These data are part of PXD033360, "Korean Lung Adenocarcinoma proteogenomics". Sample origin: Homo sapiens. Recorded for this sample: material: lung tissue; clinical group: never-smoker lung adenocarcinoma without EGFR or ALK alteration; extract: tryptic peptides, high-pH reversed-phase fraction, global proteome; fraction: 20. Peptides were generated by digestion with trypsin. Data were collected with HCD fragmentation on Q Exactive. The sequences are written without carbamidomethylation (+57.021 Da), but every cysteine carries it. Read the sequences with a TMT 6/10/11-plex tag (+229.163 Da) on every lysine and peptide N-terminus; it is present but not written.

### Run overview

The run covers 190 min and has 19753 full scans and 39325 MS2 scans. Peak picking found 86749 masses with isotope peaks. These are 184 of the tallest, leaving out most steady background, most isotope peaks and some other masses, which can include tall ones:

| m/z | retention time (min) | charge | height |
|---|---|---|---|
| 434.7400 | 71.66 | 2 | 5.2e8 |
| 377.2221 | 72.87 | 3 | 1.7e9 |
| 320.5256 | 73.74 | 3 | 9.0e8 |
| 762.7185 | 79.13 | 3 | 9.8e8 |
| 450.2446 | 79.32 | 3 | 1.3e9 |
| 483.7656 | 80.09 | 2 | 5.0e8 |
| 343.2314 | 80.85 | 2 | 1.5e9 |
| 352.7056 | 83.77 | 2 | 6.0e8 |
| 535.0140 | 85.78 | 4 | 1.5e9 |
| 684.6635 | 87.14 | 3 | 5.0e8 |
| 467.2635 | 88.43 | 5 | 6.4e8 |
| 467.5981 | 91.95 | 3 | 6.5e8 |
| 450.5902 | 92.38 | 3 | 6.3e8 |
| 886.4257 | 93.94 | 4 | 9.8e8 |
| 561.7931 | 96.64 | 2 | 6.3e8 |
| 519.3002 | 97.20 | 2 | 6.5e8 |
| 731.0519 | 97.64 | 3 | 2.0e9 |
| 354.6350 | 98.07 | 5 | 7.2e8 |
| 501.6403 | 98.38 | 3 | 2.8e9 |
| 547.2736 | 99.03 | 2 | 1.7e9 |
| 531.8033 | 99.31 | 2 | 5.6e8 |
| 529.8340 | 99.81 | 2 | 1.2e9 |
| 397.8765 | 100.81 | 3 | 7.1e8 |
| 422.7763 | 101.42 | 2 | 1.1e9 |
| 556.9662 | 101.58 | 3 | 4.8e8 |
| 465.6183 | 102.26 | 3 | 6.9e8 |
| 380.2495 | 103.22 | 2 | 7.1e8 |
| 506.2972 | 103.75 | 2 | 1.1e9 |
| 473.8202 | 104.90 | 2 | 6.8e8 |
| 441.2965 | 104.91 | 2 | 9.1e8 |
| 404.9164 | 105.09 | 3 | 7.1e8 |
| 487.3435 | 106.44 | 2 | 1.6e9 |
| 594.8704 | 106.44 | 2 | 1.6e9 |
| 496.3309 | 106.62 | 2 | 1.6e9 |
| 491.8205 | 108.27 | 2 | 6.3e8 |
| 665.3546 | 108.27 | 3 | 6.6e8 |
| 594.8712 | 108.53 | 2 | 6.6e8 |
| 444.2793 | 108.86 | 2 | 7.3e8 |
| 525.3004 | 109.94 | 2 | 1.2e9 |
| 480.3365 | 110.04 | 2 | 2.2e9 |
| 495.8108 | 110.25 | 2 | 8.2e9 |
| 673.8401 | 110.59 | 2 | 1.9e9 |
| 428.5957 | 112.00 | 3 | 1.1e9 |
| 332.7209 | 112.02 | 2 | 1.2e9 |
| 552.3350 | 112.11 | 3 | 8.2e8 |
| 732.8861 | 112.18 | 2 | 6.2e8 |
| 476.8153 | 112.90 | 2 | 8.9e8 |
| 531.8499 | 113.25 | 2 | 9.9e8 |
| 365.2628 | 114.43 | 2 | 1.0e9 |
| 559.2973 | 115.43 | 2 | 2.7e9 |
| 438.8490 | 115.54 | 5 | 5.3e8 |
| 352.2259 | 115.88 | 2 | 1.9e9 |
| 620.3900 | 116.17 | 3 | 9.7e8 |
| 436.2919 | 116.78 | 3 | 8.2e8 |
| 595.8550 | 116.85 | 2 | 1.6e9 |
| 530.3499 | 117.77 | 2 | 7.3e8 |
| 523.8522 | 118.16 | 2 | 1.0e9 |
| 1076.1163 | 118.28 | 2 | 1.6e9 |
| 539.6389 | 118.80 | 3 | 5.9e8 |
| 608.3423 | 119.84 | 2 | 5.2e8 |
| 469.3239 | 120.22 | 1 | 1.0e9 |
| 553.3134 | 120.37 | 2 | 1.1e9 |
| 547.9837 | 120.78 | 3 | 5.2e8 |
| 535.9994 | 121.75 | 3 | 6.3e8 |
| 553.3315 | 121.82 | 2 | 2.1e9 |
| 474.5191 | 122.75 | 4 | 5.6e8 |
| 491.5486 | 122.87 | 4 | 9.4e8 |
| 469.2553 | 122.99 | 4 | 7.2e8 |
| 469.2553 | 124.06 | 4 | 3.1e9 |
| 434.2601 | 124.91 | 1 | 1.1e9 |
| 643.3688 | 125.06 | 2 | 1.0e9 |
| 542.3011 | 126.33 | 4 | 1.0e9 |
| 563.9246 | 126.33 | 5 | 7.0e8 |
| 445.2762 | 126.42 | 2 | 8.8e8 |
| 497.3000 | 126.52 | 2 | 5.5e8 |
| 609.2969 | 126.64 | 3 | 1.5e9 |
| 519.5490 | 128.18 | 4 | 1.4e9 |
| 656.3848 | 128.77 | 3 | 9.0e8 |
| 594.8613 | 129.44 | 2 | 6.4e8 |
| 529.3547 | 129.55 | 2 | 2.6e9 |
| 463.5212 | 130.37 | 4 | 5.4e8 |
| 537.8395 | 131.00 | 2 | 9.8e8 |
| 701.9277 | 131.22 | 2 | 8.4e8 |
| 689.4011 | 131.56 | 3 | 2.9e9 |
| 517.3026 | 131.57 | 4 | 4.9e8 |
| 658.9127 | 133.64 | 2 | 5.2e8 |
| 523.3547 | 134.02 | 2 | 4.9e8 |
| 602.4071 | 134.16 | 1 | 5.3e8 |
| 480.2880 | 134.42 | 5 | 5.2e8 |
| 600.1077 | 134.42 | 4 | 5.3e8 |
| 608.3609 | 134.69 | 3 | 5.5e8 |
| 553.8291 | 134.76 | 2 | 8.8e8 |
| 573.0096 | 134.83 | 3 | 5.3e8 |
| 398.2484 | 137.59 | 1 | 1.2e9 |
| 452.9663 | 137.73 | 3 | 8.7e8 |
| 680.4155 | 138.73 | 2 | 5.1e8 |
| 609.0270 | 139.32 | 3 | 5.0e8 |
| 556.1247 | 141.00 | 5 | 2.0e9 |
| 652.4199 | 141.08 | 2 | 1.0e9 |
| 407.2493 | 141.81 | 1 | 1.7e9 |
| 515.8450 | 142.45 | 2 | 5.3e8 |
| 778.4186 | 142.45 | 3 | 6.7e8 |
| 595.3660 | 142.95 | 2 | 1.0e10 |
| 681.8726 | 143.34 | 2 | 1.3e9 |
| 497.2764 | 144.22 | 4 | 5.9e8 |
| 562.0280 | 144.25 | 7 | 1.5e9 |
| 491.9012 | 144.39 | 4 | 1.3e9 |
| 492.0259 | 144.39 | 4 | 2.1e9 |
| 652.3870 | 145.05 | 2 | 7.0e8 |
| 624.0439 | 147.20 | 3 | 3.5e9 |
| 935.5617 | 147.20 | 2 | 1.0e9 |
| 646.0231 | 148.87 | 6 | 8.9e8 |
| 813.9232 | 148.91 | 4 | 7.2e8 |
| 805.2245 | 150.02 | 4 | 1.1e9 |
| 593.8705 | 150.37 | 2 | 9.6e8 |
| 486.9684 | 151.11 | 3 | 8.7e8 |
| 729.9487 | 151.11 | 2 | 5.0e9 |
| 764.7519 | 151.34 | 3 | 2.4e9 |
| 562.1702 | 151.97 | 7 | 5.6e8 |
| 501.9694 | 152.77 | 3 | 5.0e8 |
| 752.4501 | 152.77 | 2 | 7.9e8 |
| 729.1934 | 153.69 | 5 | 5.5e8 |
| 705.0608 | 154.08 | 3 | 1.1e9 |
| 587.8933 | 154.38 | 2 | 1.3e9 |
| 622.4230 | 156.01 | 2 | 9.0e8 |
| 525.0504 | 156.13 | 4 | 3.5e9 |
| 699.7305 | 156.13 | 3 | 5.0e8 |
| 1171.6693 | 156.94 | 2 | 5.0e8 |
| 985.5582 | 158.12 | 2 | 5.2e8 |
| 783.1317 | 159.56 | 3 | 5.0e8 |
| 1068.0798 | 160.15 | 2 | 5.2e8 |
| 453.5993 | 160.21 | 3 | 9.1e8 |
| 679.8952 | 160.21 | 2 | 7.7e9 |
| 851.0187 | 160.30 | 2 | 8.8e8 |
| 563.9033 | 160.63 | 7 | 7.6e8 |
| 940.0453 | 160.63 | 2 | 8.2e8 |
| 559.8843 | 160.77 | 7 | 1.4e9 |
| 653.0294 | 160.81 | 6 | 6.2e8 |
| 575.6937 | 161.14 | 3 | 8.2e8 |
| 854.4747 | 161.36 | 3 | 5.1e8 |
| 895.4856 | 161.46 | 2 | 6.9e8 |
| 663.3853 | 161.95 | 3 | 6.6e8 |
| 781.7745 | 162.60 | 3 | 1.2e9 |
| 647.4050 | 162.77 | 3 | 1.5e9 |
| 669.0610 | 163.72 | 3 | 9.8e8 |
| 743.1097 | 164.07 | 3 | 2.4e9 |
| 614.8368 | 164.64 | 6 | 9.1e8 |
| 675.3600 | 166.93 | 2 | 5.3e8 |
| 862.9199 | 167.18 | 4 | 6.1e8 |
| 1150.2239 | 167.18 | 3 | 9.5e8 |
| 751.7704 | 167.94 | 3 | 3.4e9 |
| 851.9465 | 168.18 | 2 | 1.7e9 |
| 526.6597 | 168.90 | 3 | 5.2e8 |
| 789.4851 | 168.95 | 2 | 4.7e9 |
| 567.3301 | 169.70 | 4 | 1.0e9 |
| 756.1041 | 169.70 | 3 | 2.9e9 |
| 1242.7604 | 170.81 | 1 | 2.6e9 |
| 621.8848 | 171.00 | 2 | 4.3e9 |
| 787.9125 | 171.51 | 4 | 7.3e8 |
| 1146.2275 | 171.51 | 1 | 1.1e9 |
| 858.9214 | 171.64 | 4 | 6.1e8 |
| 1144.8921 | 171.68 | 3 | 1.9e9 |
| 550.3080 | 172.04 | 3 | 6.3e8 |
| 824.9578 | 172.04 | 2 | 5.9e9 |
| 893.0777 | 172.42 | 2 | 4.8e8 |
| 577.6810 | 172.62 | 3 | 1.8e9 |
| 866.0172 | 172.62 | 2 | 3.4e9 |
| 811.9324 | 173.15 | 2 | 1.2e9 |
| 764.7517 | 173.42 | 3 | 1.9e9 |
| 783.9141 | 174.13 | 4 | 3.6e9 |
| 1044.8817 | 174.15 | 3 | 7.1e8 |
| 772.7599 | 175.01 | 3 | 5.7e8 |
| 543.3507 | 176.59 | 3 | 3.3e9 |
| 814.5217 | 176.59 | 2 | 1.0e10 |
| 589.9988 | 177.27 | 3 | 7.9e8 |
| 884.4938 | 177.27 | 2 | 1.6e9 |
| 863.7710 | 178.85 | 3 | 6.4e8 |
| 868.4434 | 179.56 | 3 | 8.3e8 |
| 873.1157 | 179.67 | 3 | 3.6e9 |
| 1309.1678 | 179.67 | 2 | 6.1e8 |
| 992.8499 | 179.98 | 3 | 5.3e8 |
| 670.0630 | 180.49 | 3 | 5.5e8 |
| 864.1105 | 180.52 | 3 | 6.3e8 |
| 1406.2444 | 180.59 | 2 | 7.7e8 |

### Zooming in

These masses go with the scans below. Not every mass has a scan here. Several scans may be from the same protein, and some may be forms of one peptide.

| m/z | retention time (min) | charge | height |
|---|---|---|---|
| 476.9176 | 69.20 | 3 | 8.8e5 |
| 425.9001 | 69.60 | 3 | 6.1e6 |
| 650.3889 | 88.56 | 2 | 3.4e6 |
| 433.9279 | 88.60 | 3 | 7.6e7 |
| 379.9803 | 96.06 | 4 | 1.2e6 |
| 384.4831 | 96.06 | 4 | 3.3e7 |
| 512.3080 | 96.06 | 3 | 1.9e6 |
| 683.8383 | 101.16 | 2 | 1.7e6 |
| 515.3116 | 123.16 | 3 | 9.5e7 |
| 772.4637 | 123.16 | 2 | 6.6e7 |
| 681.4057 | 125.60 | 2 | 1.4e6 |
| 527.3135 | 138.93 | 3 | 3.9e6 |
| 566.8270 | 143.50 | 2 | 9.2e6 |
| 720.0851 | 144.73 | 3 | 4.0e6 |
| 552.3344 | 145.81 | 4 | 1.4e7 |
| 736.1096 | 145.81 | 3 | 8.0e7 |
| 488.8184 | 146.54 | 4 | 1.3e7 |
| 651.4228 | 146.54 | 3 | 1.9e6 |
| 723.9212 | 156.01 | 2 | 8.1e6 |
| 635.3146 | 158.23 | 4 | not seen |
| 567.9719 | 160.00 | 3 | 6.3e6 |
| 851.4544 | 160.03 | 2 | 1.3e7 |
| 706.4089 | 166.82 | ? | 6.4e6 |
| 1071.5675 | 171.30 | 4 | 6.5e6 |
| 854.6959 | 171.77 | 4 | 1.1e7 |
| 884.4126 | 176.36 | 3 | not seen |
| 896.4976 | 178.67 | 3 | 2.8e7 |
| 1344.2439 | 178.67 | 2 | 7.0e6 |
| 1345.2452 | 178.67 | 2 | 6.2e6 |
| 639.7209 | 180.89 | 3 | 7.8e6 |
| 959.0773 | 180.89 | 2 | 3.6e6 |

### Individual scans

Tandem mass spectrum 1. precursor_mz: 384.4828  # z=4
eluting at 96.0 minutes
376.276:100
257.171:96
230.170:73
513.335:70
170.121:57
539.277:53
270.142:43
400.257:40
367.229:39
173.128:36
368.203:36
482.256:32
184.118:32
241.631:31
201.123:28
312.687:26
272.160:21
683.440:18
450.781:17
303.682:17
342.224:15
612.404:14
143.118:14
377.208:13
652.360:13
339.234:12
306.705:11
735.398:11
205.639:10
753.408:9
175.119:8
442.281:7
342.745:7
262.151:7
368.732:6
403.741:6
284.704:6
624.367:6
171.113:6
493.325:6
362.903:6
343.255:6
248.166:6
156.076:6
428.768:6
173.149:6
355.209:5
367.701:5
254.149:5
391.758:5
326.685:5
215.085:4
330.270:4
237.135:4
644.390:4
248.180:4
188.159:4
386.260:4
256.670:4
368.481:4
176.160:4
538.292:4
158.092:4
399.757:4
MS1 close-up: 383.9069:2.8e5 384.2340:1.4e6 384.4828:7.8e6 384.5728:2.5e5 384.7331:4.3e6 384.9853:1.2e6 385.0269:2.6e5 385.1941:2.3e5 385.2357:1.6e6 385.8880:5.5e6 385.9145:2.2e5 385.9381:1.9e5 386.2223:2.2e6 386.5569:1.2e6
Match: HDGITVAVHK, 99%
Source protein: Ragulator complex protein LAMTOR5 (LAMTOR5, O43504)
Explained peaks: 376.276 -> y1; 513.335 -> y2; 257.171 -> y2 2+; 612.404 -> y3; 306.705 -> y3 2+; 683.440 -> y4; 342.224 -> y4 2+; 391.758 -> y5 2+; 442.281 -> y6 2+; 367.229 -> b1; 184.118 -> b1 2+; 482.256 -> b2; 241.631 -> b2 2+; 539.277 -> b3; 270.142 -> b3 2+; 652.360 -> b4; 326.685 -> b4 2+; 753.408 -> b5; 377.208 -> b5 2+; 735.398 -> b5-H2O; 368.203 -> b5-H2O 2+; 339.234 -> a1; 624.367 -> a4; 143.118 -> internal GI-CO; 171.113 -> internal GI; 173.128 -> internal TV-CO; 201.123 -> internal TV; 237.135 -> internal VH; 254.149 -> internal GIT-H2O; 272.160 -> internal GIT; 230.170 -> intact tag

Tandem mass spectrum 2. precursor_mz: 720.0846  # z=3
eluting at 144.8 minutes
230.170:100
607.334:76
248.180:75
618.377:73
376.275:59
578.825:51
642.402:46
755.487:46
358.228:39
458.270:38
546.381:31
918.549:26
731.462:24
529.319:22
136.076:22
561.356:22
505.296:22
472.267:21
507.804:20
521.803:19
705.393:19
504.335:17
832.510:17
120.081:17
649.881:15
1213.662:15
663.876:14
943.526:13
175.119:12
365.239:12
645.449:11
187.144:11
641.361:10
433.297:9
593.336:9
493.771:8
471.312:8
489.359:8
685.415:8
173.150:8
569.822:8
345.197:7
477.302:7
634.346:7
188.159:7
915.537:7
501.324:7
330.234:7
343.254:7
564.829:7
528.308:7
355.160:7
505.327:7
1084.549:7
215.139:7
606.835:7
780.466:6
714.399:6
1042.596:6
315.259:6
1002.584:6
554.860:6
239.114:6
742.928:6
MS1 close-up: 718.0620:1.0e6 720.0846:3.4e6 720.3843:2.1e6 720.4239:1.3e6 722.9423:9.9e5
Match: EGLLLYHTENNVGLK, 90%
Source protein: Tetraspanin-9 (TSPAN9, O75954)
Explained peaks: 376.275 -> y1; 489.359 -> y2; 546.381 -> y3; 645.449 -> y4; 1002.584 -> y7; 529.319 -> b3; 642.402 -> b4; 755.487 -> b5; 918.549 -> b6; 528.308 -> b7 2+; 569.822 -> b8-H2O 2+; 634.346 -> b9-H2O 2+; 501.324 -> a3; 714.399 -> parent-NH3 3+; 136.076 -> immonium Y; 230.170 -> intact tag

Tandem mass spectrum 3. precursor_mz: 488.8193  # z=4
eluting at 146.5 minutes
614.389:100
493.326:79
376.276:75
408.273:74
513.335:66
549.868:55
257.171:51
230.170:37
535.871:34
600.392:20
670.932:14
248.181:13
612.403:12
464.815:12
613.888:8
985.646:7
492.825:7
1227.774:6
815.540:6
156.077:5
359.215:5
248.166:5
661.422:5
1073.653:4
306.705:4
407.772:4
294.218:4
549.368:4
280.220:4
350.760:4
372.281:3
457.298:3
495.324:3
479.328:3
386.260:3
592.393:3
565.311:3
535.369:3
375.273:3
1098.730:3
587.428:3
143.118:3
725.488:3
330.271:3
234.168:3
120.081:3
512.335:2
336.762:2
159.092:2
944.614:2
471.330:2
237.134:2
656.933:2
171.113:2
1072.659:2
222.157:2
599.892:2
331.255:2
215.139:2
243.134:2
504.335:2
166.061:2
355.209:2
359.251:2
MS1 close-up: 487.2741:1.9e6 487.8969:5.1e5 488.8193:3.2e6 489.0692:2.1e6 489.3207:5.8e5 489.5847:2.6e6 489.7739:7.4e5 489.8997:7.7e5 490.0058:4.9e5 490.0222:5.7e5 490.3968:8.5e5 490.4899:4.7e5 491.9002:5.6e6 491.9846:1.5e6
Match: KLDIGLELVHK, 99%
Source protein: Tudor and KH domain-containing protein (TDRKH, Q9Y2W6)
Explained peaks: 376.276 -> y1; 513.335 -> y2; 257.171 -> y2 2+; 612.403 -> y3; 306.705 -> y3 2+; 725.488 -> y4; 587.428 -> b1; 294.218 -> b1 2+; 350.760 -> b2 2+; 815.540 -> b3; 408.273 -> b3 2+; 464.815 -> b4 2+; 985.646 -> b5; 493.326 -> b5 2+; 1098.730 -> b6; 549.868 -> b6 2+; 1227.774 -> b7; 614.389 -> b7 2+; 670.932 -> b8 2+; 359.251 -> y1-NH3; 495.324 -> y2-H2O; 143.118 -> internal IG-CO; 171.113 -> internal IG; 215.139 -> internal LE-CO; 237.134 -> internal VH; 243.134 -> internal LE; 230.170 -> intact tag

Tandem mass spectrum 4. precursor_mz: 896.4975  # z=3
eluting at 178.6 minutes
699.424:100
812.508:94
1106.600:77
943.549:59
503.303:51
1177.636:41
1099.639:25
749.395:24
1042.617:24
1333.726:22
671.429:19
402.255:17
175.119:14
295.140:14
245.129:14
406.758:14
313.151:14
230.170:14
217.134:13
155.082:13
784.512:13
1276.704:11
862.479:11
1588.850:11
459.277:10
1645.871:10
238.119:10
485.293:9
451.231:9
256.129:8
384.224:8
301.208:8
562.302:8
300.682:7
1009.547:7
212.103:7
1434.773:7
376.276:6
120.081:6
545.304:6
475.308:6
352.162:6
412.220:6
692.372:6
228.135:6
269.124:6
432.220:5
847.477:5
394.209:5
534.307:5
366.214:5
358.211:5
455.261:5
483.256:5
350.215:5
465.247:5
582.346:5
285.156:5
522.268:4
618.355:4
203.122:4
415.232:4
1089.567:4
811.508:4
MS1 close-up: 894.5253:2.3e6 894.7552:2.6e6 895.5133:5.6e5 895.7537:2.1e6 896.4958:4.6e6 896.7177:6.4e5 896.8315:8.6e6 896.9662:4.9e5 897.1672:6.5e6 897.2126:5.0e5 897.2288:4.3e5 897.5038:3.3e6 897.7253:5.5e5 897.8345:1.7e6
Match: ATTPVIMVGPGTGVAPFIGFIQER, 99%
Source protein: NADPH--cytochrome P450 reductase (POR, P16435)
Explained peaks: 175.119 -> y1; 432.220 -> y3; 545.304 -> y4; 692.372 -> y5; 749.395 -> y6; 862.479 -> y7; 1009.547 -> y8; 1106.600 -> y9; 1177.636 -> y10; 1276.704 -> y11; 1333.726 -> y12; 1434.773 -> y13; 1588.850 -> y15; 1645.871 -> y16; 301.208 -> b1; 402.255 -> b2; 503.303 -> b3; 699.424 -> b5; 812.508 -> b6; 943.549 -> b7; 1042.617 -> b8; 1099.639 -> b9; 1089.567 -> y9-NH3; 485.293 -> b3-H2O; 582.346 -> b4-H2O; 475.308 -> a3; 671.429 -> a5; 784.512 -> a6; 155.082 -> internal GP; 212.103 -> internal GPG; 217.134 -> internal PF-CO; 228.135 -> internal GVA; 238.119 -> internal PGT-H2O; 245.129 -> internal PF; 256.129 -> internal PGT; 313.151 -> internal GPGT; 358.211 -> internal PFI; 412.220 -> internal PGTGV; 415.232 -> internal VAPF; 465.247 -> internal FIGF; 483.256 -> internal PGTGVA; 562.302 -> internal PFIGF; 120.081 -> immonium F; 230.170 -> intact tag

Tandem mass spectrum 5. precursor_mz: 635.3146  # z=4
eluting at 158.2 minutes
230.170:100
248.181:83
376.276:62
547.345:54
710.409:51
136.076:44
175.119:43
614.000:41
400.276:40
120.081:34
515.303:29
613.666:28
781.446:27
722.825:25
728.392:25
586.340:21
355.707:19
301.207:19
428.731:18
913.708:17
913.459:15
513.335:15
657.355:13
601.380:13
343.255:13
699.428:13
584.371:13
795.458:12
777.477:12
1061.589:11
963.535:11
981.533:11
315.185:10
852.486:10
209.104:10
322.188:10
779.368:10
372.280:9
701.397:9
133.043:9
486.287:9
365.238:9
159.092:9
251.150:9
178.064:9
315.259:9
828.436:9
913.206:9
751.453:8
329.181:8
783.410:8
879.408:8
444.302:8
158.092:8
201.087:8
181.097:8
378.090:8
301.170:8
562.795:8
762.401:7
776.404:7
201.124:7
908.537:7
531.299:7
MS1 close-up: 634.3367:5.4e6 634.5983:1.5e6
Match: AVFYAAEICCGLEDLHRER, 99%
Source protein: G protein-coupled receptor kinase 6 (GRK6, P43250)
Explained peaks: 175.119 -> y1; 355.707 -> y5 2+; 562.795 -> y9 2+; 722.825 -> y11 2+; 779.368 -> y12 2+; 879.408 -> y14 2+; 301.207 -> b1; 400.276 -> b2; 547.345 -> b3; 710.409 -> b4; 781.446 -> b5; 852.486 -> b6; 981.533 -> b7; 158.092 -> y1-NH3; 372.280 -> a2; 378.090 -> internal CCG; 120.081 -> immonium F; 133.043 -> immonium C(cam); 136.076 -> immonium Y; 230.170 -> intact tag

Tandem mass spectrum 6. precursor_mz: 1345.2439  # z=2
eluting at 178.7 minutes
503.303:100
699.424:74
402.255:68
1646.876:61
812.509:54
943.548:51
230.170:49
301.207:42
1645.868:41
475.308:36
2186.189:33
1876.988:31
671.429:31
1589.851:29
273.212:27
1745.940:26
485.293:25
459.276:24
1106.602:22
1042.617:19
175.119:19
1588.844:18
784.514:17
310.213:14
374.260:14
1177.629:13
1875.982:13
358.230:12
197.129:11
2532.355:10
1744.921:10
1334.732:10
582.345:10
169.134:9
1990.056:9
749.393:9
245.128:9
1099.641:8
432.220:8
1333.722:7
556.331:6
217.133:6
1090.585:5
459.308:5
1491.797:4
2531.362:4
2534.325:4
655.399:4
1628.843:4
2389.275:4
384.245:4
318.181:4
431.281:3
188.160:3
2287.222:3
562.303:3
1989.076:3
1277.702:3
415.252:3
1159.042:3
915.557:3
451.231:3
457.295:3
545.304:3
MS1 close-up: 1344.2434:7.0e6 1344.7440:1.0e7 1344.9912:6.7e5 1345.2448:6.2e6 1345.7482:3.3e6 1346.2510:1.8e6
Match: ATTPVIMVGPGTGVAPFIGFIQER selected as M+2, 99%
Source protein: NADPH--cytochrome P450 reductase (POR, P16435)
Explained peaks: 175.119 -> y1; 432.220 -> y3; 545.304 -> y4; 749.393 -> y6; 1106.602 -> y9; 1177.629 -> y10; 1333.722 -> y12; 1491.797 -> y14; 1588.844 -> y15; 1645.868 -> y16; 1875.982 -> y18; 1989.076 -> y19; 301.207 -> b1; 402.255 -> b2; 503.303 -> b3; 699.424 -> b5; 812.509 -> b6; 943.548 -> b7; 1042.617 -> b8; 1099.641 -> b9; 1628.843 -> y16-NH3; 384.245 -> b2-H2O; 485.293 -> b3-H2O; 582.345 -> b4-H2O; 273.212 -> a1; 374.260 -> a2; 475.308 -> a3; 671.429 -> a5; 784.514 -> a6; 915.557 -> a7; 169.134 -> internal PV-CO; 197.129 -> internal PV; 217.133 -> internal PF-CO; 245.128 -> internal PF; 310.213 -> internal PVI; 318.181 -> internal FIG; 562.303 -> internal PFIGF; 230.170 -> intact tag; 1334.732 -> y12 isotope; 1589.851 -> y15 isotope; 1646.876 -> y16 isotope; 1876.988 -> y18 isotope

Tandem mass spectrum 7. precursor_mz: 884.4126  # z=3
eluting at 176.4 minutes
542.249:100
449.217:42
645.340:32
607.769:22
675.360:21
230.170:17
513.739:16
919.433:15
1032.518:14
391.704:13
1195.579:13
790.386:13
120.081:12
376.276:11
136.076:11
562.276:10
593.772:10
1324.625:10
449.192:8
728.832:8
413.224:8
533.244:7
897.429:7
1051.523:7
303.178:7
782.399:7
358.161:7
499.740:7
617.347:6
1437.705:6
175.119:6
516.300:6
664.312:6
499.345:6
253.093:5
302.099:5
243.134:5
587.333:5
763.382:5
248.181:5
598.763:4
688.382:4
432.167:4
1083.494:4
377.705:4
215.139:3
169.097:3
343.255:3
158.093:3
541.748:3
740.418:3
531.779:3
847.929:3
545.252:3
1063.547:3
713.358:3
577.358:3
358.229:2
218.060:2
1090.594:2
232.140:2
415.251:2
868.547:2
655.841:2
Match: GQTEHDEGMLEYLEDIIGCGR, 99%
Source protein: Structural maintenance of chromosomes protein 4 (SMC4, Q9NTJ3)
Explained peaks: 175.119 -> y1; 232.140 -> y2; 449.192 -> y4; 562.276 -> y5; 675.360 -> y6; 790.386 -> y7; 919.433 -> y8; 1032.518 -> y9; 1195.579 -> y10; 1324.625 -> y11; 1437.705 -> y12; 415.251 -> b2; 516.300 -> b3; 645.340 -> b4; 782.399 -> b5; 391.704 -> b5 2+; 897.429 -> b6; 449.217 -> b6 2+; 513.739 -> b7 2+; 1083.494 -> b8; 542.249 -> b8 2+; 607.769 -> b9 2+; 664.312 -> b10 2+; 728.832 -> b11 2+; 158.093 -> y1-NH3; 432.167 -> y4-NH3; 545.252 -> y5-NH3; 533.244 -> b8-H2O 2+; 598.763 -> b9-H2O 2+; 617.347 -> a4; 215.139 -> internal LE-CO; 218.060 -> internal GC; 243.134 -> internal LE; 253.093 -> internal HD; 302.099 -> internal DEG; 358.161 -> internal LED; 136.076 -> immonium Y; 230.170 -> intact tag

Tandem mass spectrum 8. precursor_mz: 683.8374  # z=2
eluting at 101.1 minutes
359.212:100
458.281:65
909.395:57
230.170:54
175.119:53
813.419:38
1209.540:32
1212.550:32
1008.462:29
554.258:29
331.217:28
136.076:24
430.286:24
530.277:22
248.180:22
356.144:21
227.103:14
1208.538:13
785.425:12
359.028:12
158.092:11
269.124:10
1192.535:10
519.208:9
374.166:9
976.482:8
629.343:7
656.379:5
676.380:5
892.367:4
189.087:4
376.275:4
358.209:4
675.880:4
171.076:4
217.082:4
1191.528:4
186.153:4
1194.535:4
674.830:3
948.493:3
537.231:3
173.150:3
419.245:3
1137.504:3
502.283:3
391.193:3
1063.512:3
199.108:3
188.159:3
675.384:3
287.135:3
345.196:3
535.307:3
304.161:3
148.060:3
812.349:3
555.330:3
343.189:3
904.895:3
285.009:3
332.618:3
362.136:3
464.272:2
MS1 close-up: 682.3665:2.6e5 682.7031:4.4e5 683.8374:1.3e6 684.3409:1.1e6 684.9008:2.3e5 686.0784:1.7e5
Match: EVPEEYSER, 99%
Source protein: G protein-coupled receptor kinase 6 (GRK6, P43250)
Explained peaks: 175.119 -> y1; 304.161 -> y2; 391.193 -> y3; 554.258 -> y4; 812.349 -> y6; 909.395 -> y7; 1008.462 -> y8; 359.212 -> b1; 458.281 -> b2; 555.330 -> b3; 813.419 -> b5; 976.482 -> b6; 1063.512 -> b7; 158.092 -> y1-NH3; 287.135 -> y2-NH3; 374.166 -> y3-NH3; 537.231 -> y4-NH3; 892.367 -> y7-NH3; 331.217 -> a1; 430.286 -> a2; 785.425 -> a5; 948.493 -> a6; 674.830 -> parent-H2O 2+; 189.087 -> internal SE-CO; 199.108 -> internal PE-CO; 217.082 -> internal SE; 227.103 -> internal PE; 356.144 -> internal PEE; 519.208 -> internal PEEY; 136.076 -> immonium Y; 230.170 -> intact tag

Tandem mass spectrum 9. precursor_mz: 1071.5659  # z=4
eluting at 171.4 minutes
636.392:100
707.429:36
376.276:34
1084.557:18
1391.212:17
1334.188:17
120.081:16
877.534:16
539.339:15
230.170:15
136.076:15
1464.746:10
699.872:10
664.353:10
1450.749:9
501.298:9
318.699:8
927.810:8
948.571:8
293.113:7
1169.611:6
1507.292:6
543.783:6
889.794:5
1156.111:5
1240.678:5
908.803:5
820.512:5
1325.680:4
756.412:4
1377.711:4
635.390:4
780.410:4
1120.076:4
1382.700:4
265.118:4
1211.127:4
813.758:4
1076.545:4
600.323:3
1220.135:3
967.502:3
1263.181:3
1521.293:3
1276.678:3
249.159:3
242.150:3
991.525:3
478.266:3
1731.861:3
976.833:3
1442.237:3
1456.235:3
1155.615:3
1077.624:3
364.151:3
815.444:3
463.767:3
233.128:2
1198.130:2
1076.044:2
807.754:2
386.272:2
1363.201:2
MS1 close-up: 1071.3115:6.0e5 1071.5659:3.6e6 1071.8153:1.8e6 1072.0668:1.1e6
Match: RDSPIQCIQAIAENRADAVTLDGGFIYEAGLAPYK selected as M+2, 99%
Source protein: Lactotransferrin (LTF, P02788)
Explained peaks: 376.276 -> y1; 539.339 -> y2; 636.392 -> y3; 318.699 -> y3 2+; 707.429 -> y4; 820.512 -> y5; 877.534 -> y6; 948.571 -> y7; 1077.624 -> y8; 1240.678 -> y9; 386.272 -> b1; 501.298 -> b2; 463.767 -> b6 2+; 543.783 -> b7 2+; 600.323 -> b8 2+; 664.353 -> b9 2+; 699.872 -> b10 2+; 756.412 -> b11 2+; 991.525 -> b15 2+; 1084.557 -> b17 2+; 1120.076 -> b18 2+; 1169.611 -> b19 2+; 1220.135 -> b20 2+; 813.758 -> b20 3+; 1276.678 -> b21 2+; 1334.188 -> b22 2+; 889.794 -> b22 3+; 908.803 -> b23 3+; 1391.212 -> b24 2+; 927.810 -> b24 3+; 1464.746 -> b25 2+; 976.833 -> b25 3+; 1521.293 -> b26 2+; 242.150 -> b2-H2O 2+; 1076.044 -> b17-NH3 2+; 1211.127 -> b20-H2O 2+; 1325.680 -> b22-NH3 2+; 1382.700 -> b24-NH3 2+; 1456.235 -> b25-NH3 2+; 265.118 -> internal YE-CO; 293.113 -> internal YE; 364.151 -> internal YEA; 120.081 -> immonium F; 136.076 -> immonium Y; 230.170 -> intact tag; 1076.545 -> b17-NH3 2+ isotope

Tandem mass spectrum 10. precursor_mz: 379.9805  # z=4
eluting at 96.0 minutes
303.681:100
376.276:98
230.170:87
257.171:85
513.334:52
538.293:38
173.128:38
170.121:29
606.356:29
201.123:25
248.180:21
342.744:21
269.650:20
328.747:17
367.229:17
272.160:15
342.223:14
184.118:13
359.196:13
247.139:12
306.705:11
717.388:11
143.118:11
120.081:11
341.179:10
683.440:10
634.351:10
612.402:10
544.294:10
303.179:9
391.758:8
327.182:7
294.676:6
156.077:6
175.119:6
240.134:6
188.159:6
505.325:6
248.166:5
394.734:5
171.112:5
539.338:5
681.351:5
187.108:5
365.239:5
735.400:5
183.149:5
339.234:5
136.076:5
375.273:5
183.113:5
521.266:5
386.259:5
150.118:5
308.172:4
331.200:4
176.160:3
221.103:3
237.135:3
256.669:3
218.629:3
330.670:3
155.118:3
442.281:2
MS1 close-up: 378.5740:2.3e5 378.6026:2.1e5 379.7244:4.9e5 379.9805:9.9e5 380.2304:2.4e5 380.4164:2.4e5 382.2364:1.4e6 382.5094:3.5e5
Relative to scan 1, the neutral mass is about 18.01 Da lighter. The peaks in common include scan 1's y2, y2 2+, y3, y3 2+, y4, y4 2+, y5 2+ and y6 2+. Moved by the same mass: scan 1's b3 to 521.266, b4 to 634.351, b5 to 735.400.
Match: HD(-18.01)GITVAVHK, 85% / something unlisted, 15%
Source protein: Ragulator complex protein LAMTOR5 (LAMTOR5, O43504)
Explained peaks: 376.276 -> y1; 513.334 -> y2; 257.171 -> y2 2+; 612.402 -> y3; 306.705 -> y3 2+; 683.440 -> y4; 342.223 -> y4 2+; 391.758 -> y5 2+; 442.281 -> y6 2+; 367.229 -> b1; 184.118 -> b1 2+; 521.266 -> b3; 634.351 -> b4; 735.400 -> b5; 717.388 -> b5-H2O; 359.196 -> b5-H2O 2+; 339.234 -> a1; 606.356 -> a4; 272.160 -> internal GIT; 308.172 -> internal AVH; 230.170 -> intact tag

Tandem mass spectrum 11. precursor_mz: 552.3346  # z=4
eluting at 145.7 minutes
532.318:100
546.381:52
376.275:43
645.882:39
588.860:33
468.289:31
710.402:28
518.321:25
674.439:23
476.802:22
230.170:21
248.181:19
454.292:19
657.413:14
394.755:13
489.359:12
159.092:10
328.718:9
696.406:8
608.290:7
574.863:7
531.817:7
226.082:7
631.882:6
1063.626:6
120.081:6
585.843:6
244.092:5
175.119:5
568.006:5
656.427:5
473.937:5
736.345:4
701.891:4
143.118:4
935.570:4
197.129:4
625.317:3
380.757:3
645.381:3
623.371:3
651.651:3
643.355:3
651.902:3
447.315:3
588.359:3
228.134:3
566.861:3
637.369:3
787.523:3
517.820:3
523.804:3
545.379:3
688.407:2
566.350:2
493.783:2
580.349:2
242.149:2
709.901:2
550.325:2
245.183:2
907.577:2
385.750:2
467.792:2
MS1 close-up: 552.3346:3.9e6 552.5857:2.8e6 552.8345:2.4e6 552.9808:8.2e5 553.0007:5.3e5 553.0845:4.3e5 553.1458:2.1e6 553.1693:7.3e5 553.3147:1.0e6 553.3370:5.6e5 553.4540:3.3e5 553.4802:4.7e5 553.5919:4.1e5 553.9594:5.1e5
Match: KGGSFQLNELQGLK, 99%
Source protein: Lactotransferrin (LTF, P02788)
Explained peaks: 376.275 -> y1; 489.359 -> y2; 245.183 -> y2 2+; 546.381 -> y3; 674.439 -> y4; 787.523 -> y5; 394.755 -> b4 2+; 935.570 -> b5; 468.289 -> b5 2+; 1063.626 -> b6; 532.318 -> b6 2+; 588.860 -> b7 2+; 645.882 -> b8 2+; 710.402 -> b9 2+; 656.427 -> y4-H2O; 657.413 -> y4-NH3; 385.750 -> b4-H2O 2+; 523.804 -> b6-NH3 2+; 580.349 -> b7-NH3 2+; 637.369 -> b8-NH3 2+; 701.891 -> b9-NH3 2+; 907.577 -> a5; 226.082 -> internal NE-H2O; 228.134 -> internal LN; 242.149 -> internal QL; 244.092 -> internal NE; 120.081 -> immonium F; 230.170 -> intact tag

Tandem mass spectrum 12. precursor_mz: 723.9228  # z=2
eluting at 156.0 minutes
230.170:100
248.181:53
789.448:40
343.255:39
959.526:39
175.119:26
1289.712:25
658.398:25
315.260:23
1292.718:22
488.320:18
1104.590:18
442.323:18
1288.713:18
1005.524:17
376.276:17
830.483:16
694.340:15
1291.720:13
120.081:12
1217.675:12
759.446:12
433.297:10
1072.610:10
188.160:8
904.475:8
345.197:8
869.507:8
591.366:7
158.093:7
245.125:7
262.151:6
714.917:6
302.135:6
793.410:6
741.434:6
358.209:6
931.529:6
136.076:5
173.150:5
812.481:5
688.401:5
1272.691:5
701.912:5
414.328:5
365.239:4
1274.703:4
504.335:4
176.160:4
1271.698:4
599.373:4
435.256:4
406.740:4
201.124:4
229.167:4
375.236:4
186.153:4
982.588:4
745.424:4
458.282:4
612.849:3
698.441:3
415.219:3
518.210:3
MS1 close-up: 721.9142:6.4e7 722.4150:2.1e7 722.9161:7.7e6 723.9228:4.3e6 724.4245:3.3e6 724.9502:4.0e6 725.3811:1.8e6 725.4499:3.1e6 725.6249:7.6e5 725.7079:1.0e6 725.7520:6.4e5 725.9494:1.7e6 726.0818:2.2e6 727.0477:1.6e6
Match: LVTDTAEILSR, 99%
Source protein: Zinc fingers and homeoboxes protein 2 (ZHX2, Q9Y6X8)
Explained peaks: 175.119 -> y1; 262.151 -> y2; 375.236 -> y3; 488.320 -> y4; 688.401 -> y6; 789.448 -> y7; 904.475 -> y8; 1005.524 -> y9; 1104.590 -> y10; 343.255 -> b1; 442.323 -> b2; 658.398 -> b4; 759.446 -> b5; 830.483 -> b6; 959.526 -> b7; 1072.610 -> b8; 158.093 -> y1-NH3; 245.125 -> y2-NH3; 358.209 -> y3-NH3; 741.434 -> b5-H2O; 315.260 -> a1; 414.328 -> a2; 931.529 -> a7; 714.917 -> parent-H2O 2+; 201.124 -> internal VT; 302.135 -> internal TAE; 415.219 -> internal TAEI; 230.170 -> intact tag

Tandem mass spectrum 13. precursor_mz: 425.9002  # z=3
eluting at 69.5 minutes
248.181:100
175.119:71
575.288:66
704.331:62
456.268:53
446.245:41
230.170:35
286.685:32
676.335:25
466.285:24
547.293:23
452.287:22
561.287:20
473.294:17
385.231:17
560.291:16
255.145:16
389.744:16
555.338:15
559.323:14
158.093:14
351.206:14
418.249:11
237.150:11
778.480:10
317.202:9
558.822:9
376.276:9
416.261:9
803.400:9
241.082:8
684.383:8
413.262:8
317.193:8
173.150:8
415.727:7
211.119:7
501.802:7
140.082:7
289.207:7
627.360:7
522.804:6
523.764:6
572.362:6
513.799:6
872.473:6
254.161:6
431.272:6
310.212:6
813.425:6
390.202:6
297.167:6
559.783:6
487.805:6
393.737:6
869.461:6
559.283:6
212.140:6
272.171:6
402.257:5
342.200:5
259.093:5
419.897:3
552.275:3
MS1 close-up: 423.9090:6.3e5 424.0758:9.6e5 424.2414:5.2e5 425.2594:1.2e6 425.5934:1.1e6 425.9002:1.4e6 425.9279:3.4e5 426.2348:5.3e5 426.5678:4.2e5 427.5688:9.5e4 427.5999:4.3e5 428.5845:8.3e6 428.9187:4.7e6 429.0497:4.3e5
Match: SEEEVAARR, 99%
Source protein: Lactotransferrin (LTF, P02788)
Explained peaks: 175.119 -> y1; 402.257 -> y3; 473.294 -> y4; 237.150 -> y4 2+; 572.362 -> y5; 286.685 -> y5 2+; 351.206 -> y6 2+; 415.727 -> y7 2+; 317.202 -> b1; 446.245 -> b2; 575.288 -> b3; 704.331 -> b4; 803.400 -> b5; 158.093 -> y1-NH3; 385.231 -> y3-NH3; 456.268 -> y4-NH3; 555.338 -> y5-NH3; 684.383 -> y6-NH3; 342.200 -> y6-H2O 2+; 813.425 -> y7-NH3; 289.207 -> a1; 418.249 -> a2; 547.293 -> a3; 676.335 -> a4; 419.897 -> parent-H2O 3+; 241.082 -> internal EE-H2O; 259.093 -> internal EE; 230.170 -> intact tag

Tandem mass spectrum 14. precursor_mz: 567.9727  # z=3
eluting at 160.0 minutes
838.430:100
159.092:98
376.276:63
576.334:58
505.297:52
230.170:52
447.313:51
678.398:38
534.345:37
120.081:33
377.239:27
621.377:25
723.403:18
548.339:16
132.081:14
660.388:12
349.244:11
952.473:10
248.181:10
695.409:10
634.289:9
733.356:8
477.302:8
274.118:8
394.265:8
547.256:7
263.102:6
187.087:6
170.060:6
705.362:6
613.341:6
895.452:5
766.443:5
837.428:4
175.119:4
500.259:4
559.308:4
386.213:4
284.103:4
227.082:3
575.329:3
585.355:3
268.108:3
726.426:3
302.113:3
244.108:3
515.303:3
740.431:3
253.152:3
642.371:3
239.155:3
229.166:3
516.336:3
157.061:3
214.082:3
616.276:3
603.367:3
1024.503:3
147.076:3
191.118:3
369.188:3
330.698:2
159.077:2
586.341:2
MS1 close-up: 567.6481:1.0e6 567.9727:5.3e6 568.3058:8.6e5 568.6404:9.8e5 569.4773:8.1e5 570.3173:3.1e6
Match: FQAFDWGSSAK, 99%
Source protein: Lysosomal acid lipase/cholesteryl ester hydrolase (LIPA, P38571)
Explained peaks: 376.276 -> y1; 447.313 -> y2; 534.345 -> y3; 621.377 -> y4; 678.398 -> y5; 377.239 -> b1; 505.297 -> b2; 576.334 -> b3; 723.403 -> b4; 838.430 -> b5; 1024.503 -> b6; 516.336 -> y3-H2O; 603.367 -> y4-H2O; 660.388 -> y5-H2O; 330.698 -> y5-H2O 2+; 559.308 -> b3-NH3; 349.244 -> a1; 477.302 -> a2; 548.339 -> a3; 695.409 -> a4; 159.077 -> internal SA; 244.108 -> internal WG; 263.102 -> internal FD; 274.118 -> internal DW-CO; 302.113 -> internal DW; 120.081 -> immonium F; 159.092 -> immonium W; 230.170 -> intact tag

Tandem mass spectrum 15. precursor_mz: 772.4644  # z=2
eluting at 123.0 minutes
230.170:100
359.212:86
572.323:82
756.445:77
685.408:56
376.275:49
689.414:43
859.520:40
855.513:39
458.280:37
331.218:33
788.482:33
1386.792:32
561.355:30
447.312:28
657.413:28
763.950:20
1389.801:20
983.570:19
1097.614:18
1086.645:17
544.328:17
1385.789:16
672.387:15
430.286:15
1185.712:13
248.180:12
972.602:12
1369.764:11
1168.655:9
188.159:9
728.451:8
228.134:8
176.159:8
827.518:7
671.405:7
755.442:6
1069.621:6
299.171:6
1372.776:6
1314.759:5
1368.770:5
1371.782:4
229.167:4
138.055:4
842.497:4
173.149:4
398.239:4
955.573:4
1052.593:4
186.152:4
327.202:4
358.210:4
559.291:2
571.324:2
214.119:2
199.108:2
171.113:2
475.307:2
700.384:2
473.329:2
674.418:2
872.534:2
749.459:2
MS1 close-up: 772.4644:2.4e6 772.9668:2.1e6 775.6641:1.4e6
Match: EVNLAVQNAK, 99%
Source protein: 4-trimethylaminobutyraldehyde dehydrogenase (ALDH9A1, P49189)
Explained peaks: 376.275 -> y1; 447.312 -> y2; 561.355 -> y3; 689.414 -> y4; 788.482 -> y5; 859.520 -> y6; 972.602 -> y7; 1086.645 -> y8; 1185.712 -> y9; 359.212 -> b1; 458.280 -> b2; 572.323 -> b3; 685.408 -> b4; 756.445 -> b5; 855.513 -> b6; 983.570 -> b7; 1097.614 -> b8; 1168.655 -> b9; 671.405 -> y4-H2O; 672.387 -> y4-NH3; 842.497 -> y6-NH3; 955.573 -> y7-NH3; 1069.621 -> y8-NH3; 331.218 -> a1; 430.286 -> a2; 544.328 -> a3; 657.413 -> a4; 728.451 -> a5; 827.518 -> a6; 763.950 -> parent-NH3 2+; 171.113 -> internal AV; 214.119 -> internal VN; 228.134 -> internal NL; 299.171 -> internal NLA; 327.202 -> internal VNL; 398.239 -> internal VNLA; 230.170 -> intact tag

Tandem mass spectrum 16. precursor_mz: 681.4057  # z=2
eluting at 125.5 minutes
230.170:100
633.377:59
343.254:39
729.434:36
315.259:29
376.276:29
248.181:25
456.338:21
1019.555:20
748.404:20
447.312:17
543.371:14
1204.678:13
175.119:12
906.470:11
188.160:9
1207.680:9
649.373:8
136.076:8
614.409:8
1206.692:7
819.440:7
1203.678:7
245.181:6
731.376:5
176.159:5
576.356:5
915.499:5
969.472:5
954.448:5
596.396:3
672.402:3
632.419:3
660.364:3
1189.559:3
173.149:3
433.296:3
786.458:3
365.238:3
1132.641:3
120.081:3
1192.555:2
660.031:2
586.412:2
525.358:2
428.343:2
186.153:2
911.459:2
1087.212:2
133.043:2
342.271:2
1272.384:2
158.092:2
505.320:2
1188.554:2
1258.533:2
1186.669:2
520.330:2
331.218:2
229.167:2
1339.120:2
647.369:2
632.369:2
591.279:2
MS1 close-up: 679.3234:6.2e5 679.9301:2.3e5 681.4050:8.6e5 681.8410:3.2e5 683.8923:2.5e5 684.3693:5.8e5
Match: ILSAN(+0.98)GEAK, 99%
Source protein: Plasma membrane calcium-transporting ATPase 1 (ATP2B1, P20020)
Explained peaks: 376.276 -> y1; 447.312 -> y2; 576.356 -> y3; 633.377 -> y4; 748.404 -> y5; 819.440 -> y6; 906.470 -> y7; 1019.555 -> y8; 343.254 -> b1; 456.338 -> b2; 543.371 -> b3; 614.409 -> b4; 729.434 -> b5; 786.458 -> b6; 915.499 -> b7; 731.376 -> y5-NH3; 525.358 -> b3-H2O; 596.396 -> b4-H2O; 315.259 -> a1; 428.343 -> a2; 586.412 -> a4; 672.402 -> parent-H2O 2+; 230.170 -> intact tag

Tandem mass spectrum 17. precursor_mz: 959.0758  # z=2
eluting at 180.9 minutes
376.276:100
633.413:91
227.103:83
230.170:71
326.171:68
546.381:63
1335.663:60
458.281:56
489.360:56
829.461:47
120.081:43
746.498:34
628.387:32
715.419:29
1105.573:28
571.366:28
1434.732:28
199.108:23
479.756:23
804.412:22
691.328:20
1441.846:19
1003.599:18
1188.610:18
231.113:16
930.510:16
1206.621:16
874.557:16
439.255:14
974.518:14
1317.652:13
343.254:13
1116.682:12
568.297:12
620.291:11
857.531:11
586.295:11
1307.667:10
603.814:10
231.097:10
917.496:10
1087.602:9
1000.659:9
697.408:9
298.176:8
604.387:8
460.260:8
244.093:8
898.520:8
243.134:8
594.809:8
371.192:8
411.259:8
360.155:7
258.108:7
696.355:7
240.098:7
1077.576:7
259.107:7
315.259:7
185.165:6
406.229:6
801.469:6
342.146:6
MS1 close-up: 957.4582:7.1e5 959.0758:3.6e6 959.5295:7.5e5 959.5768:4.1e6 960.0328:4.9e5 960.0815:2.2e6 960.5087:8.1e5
Match: TECALLGLLLDLK, 99%
Source protein: Plasma membrane calcium-transporting ATPase 1 (ATP2B1, P20020)
Explained peaks: 376.276 -> y1; 489.360 -> y2; 604.387 -> y3; 1000.659 -> y7; 460.260 -> b2; 620.291 -> b3; 691.328 -> b4; 804.412 -> b5; 917.496 -> b6; 974.518 -> b7; 1087.602 -> b8; 230.170 -> intact tag

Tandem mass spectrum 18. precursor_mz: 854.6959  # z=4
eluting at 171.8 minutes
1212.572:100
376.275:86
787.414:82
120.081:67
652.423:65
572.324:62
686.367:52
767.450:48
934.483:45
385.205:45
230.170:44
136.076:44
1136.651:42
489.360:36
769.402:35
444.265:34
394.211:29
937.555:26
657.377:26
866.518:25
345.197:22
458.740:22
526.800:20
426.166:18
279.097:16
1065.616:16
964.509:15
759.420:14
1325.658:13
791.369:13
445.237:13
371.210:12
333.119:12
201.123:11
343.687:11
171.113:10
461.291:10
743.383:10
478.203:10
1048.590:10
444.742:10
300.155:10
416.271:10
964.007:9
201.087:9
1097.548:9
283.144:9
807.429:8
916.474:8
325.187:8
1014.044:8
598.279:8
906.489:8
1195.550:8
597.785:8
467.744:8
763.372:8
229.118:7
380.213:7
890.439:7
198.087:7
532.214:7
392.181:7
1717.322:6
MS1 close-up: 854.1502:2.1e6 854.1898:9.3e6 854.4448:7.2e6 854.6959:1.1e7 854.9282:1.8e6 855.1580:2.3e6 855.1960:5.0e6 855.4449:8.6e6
Match: DVQNTFYDIVAELGAM(+15.99)EHAQAVDYIK selected as M+1, 90%
Source protein: NADPH--cytochrome P450 reductase (POR, P16435)
Explained peaks: 376.275 -> y1; 489.360 -> y2; 652.423 -> y3; 767.450 -> y4; 866.518 -> y5; 937.555 -> y6; 1065.616 -> y7; 1136.651 -> y8; 345.197 -> b1; 444.265 -> b2; 572.324 -> b3; 686.367 -> b4; 787.414 -> b5; 934.483 -> b6; 1097.548 -> b7; 1212.572 -> b8; 1325.658 -> b9; 1048.590 -> y7-NH3; 769.402 -> b5-H2O; 916.474 -> b6-H2O; 1195.550 -> b8-NH3; 416.271 -> a2; 759.420 -> a5; 906.489 -> a6; 171.113 -> internal VA; 201.087 -> internal AE; 201.123 -> internal DI-CO; 229.118 -> internal DI; 279.097 -> internal YD; 300.155 -> internal VAE; 392.181 -> internal YDI; 426.166 -> internal FYD; 120.081 -> immonium F; 136.076 -> immonium Y; 230.170 -> intact tag

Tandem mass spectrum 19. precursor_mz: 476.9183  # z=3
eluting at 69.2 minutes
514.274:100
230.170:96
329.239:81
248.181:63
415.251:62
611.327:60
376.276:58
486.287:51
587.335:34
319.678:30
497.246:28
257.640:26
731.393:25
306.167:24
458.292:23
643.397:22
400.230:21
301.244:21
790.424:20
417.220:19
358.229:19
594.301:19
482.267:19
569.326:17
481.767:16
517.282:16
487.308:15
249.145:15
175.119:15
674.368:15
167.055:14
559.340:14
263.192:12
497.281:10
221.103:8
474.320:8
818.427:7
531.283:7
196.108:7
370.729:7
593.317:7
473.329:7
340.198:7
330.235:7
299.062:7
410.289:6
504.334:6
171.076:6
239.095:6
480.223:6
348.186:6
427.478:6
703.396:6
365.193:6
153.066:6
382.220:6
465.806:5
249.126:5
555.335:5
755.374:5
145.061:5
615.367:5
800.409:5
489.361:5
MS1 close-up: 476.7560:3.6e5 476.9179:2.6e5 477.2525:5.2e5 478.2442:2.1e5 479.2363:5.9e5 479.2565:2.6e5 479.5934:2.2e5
Match: GAGATSGSPPAGRN, 99%
Source protein: Methylated-DNA--protein-cysteine methyltransferase (MGMT, P16455)
Explained peaks: 417.220 -> y4; 514.274 -> y5; 257.640 -> y5 2+; 611.327 -> y6; 306.167 -> y6 2+; 755.374 -> y8; 358.229 -> b2; 415.251 -> b3; 486.287 -> b4; 587.335 -> b5; 674.368 -> b6; 731.393 -> b7; 818.427 -> b8; 497.246 -> y5-NH3; 249.126 -> y5-NH3 2+; 594.301 -> y6-NH3; 569.326 -> b5-H2O; 800.409 -> b8-H2O; 330.235 -> a2; 458.292 -> a4; 559.340 -> a5; 703.396 -> a7; 790.424 -> a8; 145.061 -> internal SG; 382.220 -> internal PAGR; 230.170 -> intact tag

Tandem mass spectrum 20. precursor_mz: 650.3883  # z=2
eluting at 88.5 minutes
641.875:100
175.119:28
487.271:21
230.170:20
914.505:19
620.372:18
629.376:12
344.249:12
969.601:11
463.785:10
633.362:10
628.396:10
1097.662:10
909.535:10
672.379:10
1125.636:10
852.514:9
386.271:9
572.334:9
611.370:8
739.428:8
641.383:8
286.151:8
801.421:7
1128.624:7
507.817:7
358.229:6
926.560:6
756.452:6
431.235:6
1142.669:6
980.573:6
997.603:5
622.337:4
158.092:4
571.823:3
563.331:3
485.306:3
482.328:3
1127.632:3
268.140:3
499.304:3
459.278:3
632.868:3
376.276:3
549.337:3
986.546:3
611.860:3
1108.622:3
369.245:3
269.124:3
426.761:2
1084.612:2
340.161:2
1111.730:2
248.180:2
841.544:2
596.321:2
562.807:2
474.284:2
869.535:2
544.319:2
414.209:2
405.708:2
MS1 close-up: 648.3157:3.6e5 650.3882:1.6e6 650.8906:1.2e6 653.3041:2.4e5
Match: RLEQLGAQR, 99%
Source protein: NADPH--cytochrome P450 reductase (POR, P16435)
Explained peaks: 175.119 -> y1; 431.235 -> y4; 544.319 -> y5; 672.379 -> y6; 801.421 -> y7; 914.505 -> y8; 386.271 -> b1; 628.396 -> b3; 756.452 -> b4; 869.535 -> b5; 926.560 -> b6; 463.785 -> b6 2+; 997.603 -> b7; 499.304 -> b7 2+; 563.331 -> b8 2+; 158.092 -> y1-NH3; 286.151 -> y2-NH3; 414.209 -> y4-NH3; 482.328 -> b2-NH3; 611.370 -> b3-NH3; 739.428 -> b4-NH3; 852.514 -> b5-NH3; 426.761 -> b5-NH3 2+; 909.535 -> b6-NH3; 980.573 -> b7-NH3; 1108.622 -> b8-NH3; 841.544 -> a5; 969.601 -> a7; 641.383 -> parent-H2O 2+; 641.875 -> parent-NH3 2+; 230.170 -> intact tag

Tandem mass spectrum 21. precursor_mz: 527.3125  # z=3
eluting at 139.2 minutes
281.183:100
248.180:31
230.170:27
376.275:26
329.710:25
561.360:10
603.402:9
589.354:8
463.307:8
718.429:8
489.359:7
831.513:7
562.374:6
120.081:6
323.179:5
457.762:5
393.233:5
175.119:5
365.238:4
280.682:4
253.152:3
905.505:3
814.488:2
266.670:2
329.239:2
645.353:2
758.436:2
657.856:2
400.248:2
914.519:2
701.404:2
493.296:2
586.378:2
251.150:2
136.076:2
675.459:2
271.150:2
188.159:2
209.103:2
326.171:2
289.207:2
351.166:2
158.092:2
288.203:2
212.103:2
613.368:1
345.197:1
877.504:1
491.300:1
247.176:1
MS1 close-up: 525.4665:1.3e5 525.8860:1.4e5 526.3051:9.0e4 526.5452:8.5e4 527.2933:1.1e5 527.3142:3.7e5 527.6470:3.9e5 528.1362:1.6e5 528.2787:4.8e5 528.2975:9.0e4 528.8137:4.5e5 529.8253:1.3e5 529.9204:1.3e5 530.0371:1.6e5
Match: unknown

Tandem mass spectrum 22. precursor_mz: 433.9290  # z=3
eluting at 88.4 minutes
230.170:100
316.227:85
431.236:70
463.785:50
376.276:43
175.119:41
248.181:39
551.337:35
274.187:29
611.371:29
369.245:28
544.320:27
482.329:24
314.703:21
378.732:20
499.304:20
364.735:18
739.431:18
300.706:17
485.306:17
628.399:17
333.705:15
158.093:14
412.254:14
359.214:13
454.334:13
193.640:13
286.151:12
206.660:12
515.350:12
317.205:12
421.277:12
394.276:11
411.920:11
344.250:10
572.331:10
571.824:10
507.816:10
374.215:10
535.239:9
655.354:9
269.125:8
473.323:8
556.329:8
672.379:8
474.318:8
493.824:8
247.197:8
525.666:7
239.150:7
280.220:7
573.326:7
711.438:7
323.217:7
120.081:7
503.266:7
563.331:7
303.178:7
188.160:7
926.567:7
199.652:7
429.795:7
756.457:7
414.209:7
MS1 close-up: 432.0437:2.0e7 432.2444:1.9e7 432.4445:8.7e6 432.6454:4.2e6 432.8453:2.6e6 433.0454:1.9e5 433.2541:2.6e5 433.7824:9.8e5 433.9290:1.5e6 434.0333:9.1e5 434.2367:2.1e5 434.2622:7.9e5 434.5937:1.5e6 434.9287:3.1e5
Same neutral mass as scan 20, at another charge and at about the same time. Shared peaks include that scan's b6, b6 2+, b7 2+, b8 2+, y1, y4, y5 and y6.
Match: RLEQLGAQR, 99%
Source protein: NADPH--cytochrome P450 reductase (POR, P16435)
Explained peaks: 175.119 -> y1; 303.178 -> y2; 374.215 -> y3; 431.236 -> y4; 544.320 -> y5; 672.379 -> y6; 193.640 -> b1 2+; 628.399 -> b3; 314.703 -> b3 2+; 756.457 -> b4; 378.732 -> b4 2+; 926.567 -> b6; 463.785 -> b6 2+; 499.304 -> b7 2+; 563.331 -> b8 2+; 158.093 -> y1-NH3; 286.151 -> y2-NH3; 414.209 -> y4-NH3; 655.354 -> y6-NH3; 482.329 -> b2-NH3; 611.371 -> b3-NH3; 739.431 -> b4-NH3; 230.170 -> intact tag

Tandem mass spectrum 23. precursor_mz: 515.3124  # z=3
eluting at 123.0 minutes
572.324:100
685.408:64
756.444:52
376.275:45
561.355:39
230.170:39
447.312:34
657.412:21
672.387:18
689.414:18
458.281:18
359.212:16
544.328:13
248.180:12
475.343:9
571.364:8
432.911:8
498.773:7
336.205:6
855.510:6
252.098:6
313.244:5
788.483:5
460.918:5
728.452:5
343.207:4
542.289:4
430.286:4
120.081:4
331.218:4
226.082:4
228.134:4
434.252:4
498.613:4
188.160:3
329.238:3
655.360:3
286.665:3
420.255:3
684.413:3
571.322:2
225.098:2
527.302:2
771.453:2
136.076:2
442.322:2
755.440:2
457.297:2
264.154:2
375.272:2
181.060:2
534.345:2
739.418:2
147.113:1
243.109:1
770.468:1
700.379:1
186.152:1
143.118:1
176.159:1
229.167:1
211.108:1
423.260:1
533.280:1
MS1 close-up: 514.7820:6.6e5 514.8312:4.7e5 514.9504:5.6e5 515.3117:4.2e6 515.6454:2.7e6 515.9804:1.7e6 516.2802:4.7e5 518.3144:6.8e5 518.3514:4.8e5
Same neutral mass as scan 15, in a different charge state and at about the same time. Recurring here: that scan's b4, b5, b6, y1, y2, y3, y4 and y5.
Match: EVNLAVQNAK, 99%
Source protein: 4-trimethylaminobutyraldehyde dehydrogenase (ALDH9A1, P49189)
Explained peaks: 376.275 -> y1; 447.312 -> y2; 561.355 -> y3; 689.414 -> y4; 788.483 -> y5; 359.212 -> b1; 458.281 -> b2; 572.324 -> b3; 685.408 -> b4; 756.444 -> b5; 855.510 -> b6; 672.387 -> y4-NH3; 771.453 -> y5-NH3; 739.418 -> b5-NH3; 331.218 -> a1; 430.286 -> a2; 544.328 -> a3; 657.412 -> a4; 728.452 -> a5; 228.134 -> internal NL; 243.109 -> internal QN; 230.170 -> intact tag

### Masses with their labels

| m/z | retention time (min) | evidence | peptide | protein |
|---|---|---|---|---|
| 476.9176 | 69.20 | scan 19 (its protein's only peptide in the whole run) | GAGATSGSPPAGRN | MGMT (rests on one peptide) |
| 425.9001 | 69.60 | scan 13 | SEEEVAARR | LTF |
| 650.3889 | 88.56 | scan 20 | RLEQLGAQR | POR |
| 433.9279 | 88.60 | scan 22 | RLEQLGAQR | POR |
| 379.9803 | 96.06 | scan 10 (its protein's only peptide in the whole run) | HD(-18.01)GITVAVHK | LAMTOR5 (rests on one peptide) |
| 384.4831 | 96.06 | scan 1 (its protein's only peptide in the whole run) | HDGITVAVHK | LAMTOR5 (rests on one peptide) |
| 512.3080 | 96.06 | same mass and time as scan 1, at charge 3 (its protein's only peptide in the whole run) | HDGITVAVHK | LAMTOR5 (rests on one peptide) |
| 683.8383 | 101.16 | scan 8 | EVPEEYSER | GRK6 |
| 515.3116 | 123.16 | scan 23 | EVNLAVQNAK | ALDH9A1 |
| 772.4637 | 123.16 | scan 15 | EVNLAVQNAK | ALDH9A1 |
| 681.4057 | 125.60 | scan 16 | ILSAN(+0.98)GEAK | ATP2B1 |
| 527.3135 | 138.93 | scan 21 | unlabelled | - |
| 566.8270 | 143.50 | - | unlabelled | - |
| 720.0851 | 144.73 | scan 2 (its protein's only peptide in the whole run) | EGLLLYHTENNVGLK | TSPAN9 (rests on one peptide) |
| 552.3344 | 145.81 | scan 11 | KGGSFQLNELQGLK | LTF |
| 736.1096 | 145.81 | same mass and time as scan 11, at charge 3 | KGGSFQLNELQGLK | LTF |
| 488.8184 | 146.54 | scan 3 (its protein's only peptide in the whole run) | KLDIGLELVHK | TDRKH (rests on one peptide) |
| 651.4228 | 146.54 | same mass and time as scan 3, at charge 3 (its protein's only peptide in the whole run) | KLDIGLELVHK | TDRKH (rests on one peptide) |
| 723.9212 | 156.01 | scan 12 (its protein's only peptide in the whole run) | LVTDTAEILSR | ZHX2 (rests on one peptide) |
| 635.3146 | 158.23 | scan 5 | AVFYAAEICCGLEDLHRER | GRK6 |
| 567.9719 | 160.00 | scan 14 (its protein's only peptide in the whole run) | FQAFDWGSSAK | LIPA (rests on one peptide) |
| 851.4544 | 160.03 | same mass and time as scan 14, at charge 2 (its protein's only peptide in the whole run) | FQAFDWGSSAK | LIPA (rests on one peptide) |
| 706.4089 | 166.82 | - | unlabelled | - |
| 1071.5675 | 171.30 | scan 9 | RDSPIQCIQAIAENRADAVTLDGGFIYEAGLAPYK selected as M+2 | LTF |
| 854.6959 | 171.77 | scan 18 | DVQNTFYDIVAELGAM(+15.99)EHAQAVDYIK selected as M+1 | POR |
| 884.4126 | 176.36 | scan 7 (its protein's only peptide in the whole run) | GQTEHDEGMLEYLEDIIGCGR | SMC4 (rests on one peptide) |
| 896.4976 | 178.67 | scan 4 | ATTPVIMVGPGTGVAPFIGFIQER | POR |
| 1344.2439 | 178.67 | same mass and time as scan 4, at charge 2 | ATTPVIMVGPGTGVAPFIGFIQER | POR |
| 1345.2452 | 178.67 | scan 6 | ATTPVIMVGPGTGVAPFIGFIQER selected as M+2 | POR |
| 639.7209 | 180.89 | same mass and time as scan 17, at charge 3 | TECALLGLLLDLK | ATP2B1 |
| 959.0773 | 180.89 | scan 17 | TECALLGLLLDLK | ATP2B1 |

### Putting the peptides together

- Scans 4, 6, 18, 20 and 22: 3 peptides of NADPH--cytochrome P450 reductase (POR, P16435). These scans cover residues 191-199, 524-547 and 638-663 of its 677 residues.
- Scans 5 and 8: 2 peptides of G protein-coupled receptor kinase 6 (GRK6, P43250). These scans cover residues 288-306 and 403-411 of its 576 residues.
- Scans 9, 11 and 13: 3 peptides of Lactotransferrin (LTF, P02788). These scans cover residues 58-92, 119-132 and 353-361 of its 710 residues.
- Scans 16 and 17: 2 peptides of Plasma membrane calcium-transporting ATPase 1 (ATP2B1, P20020). These scans cover residues 545-557 and 614-622 of its 1220 residues.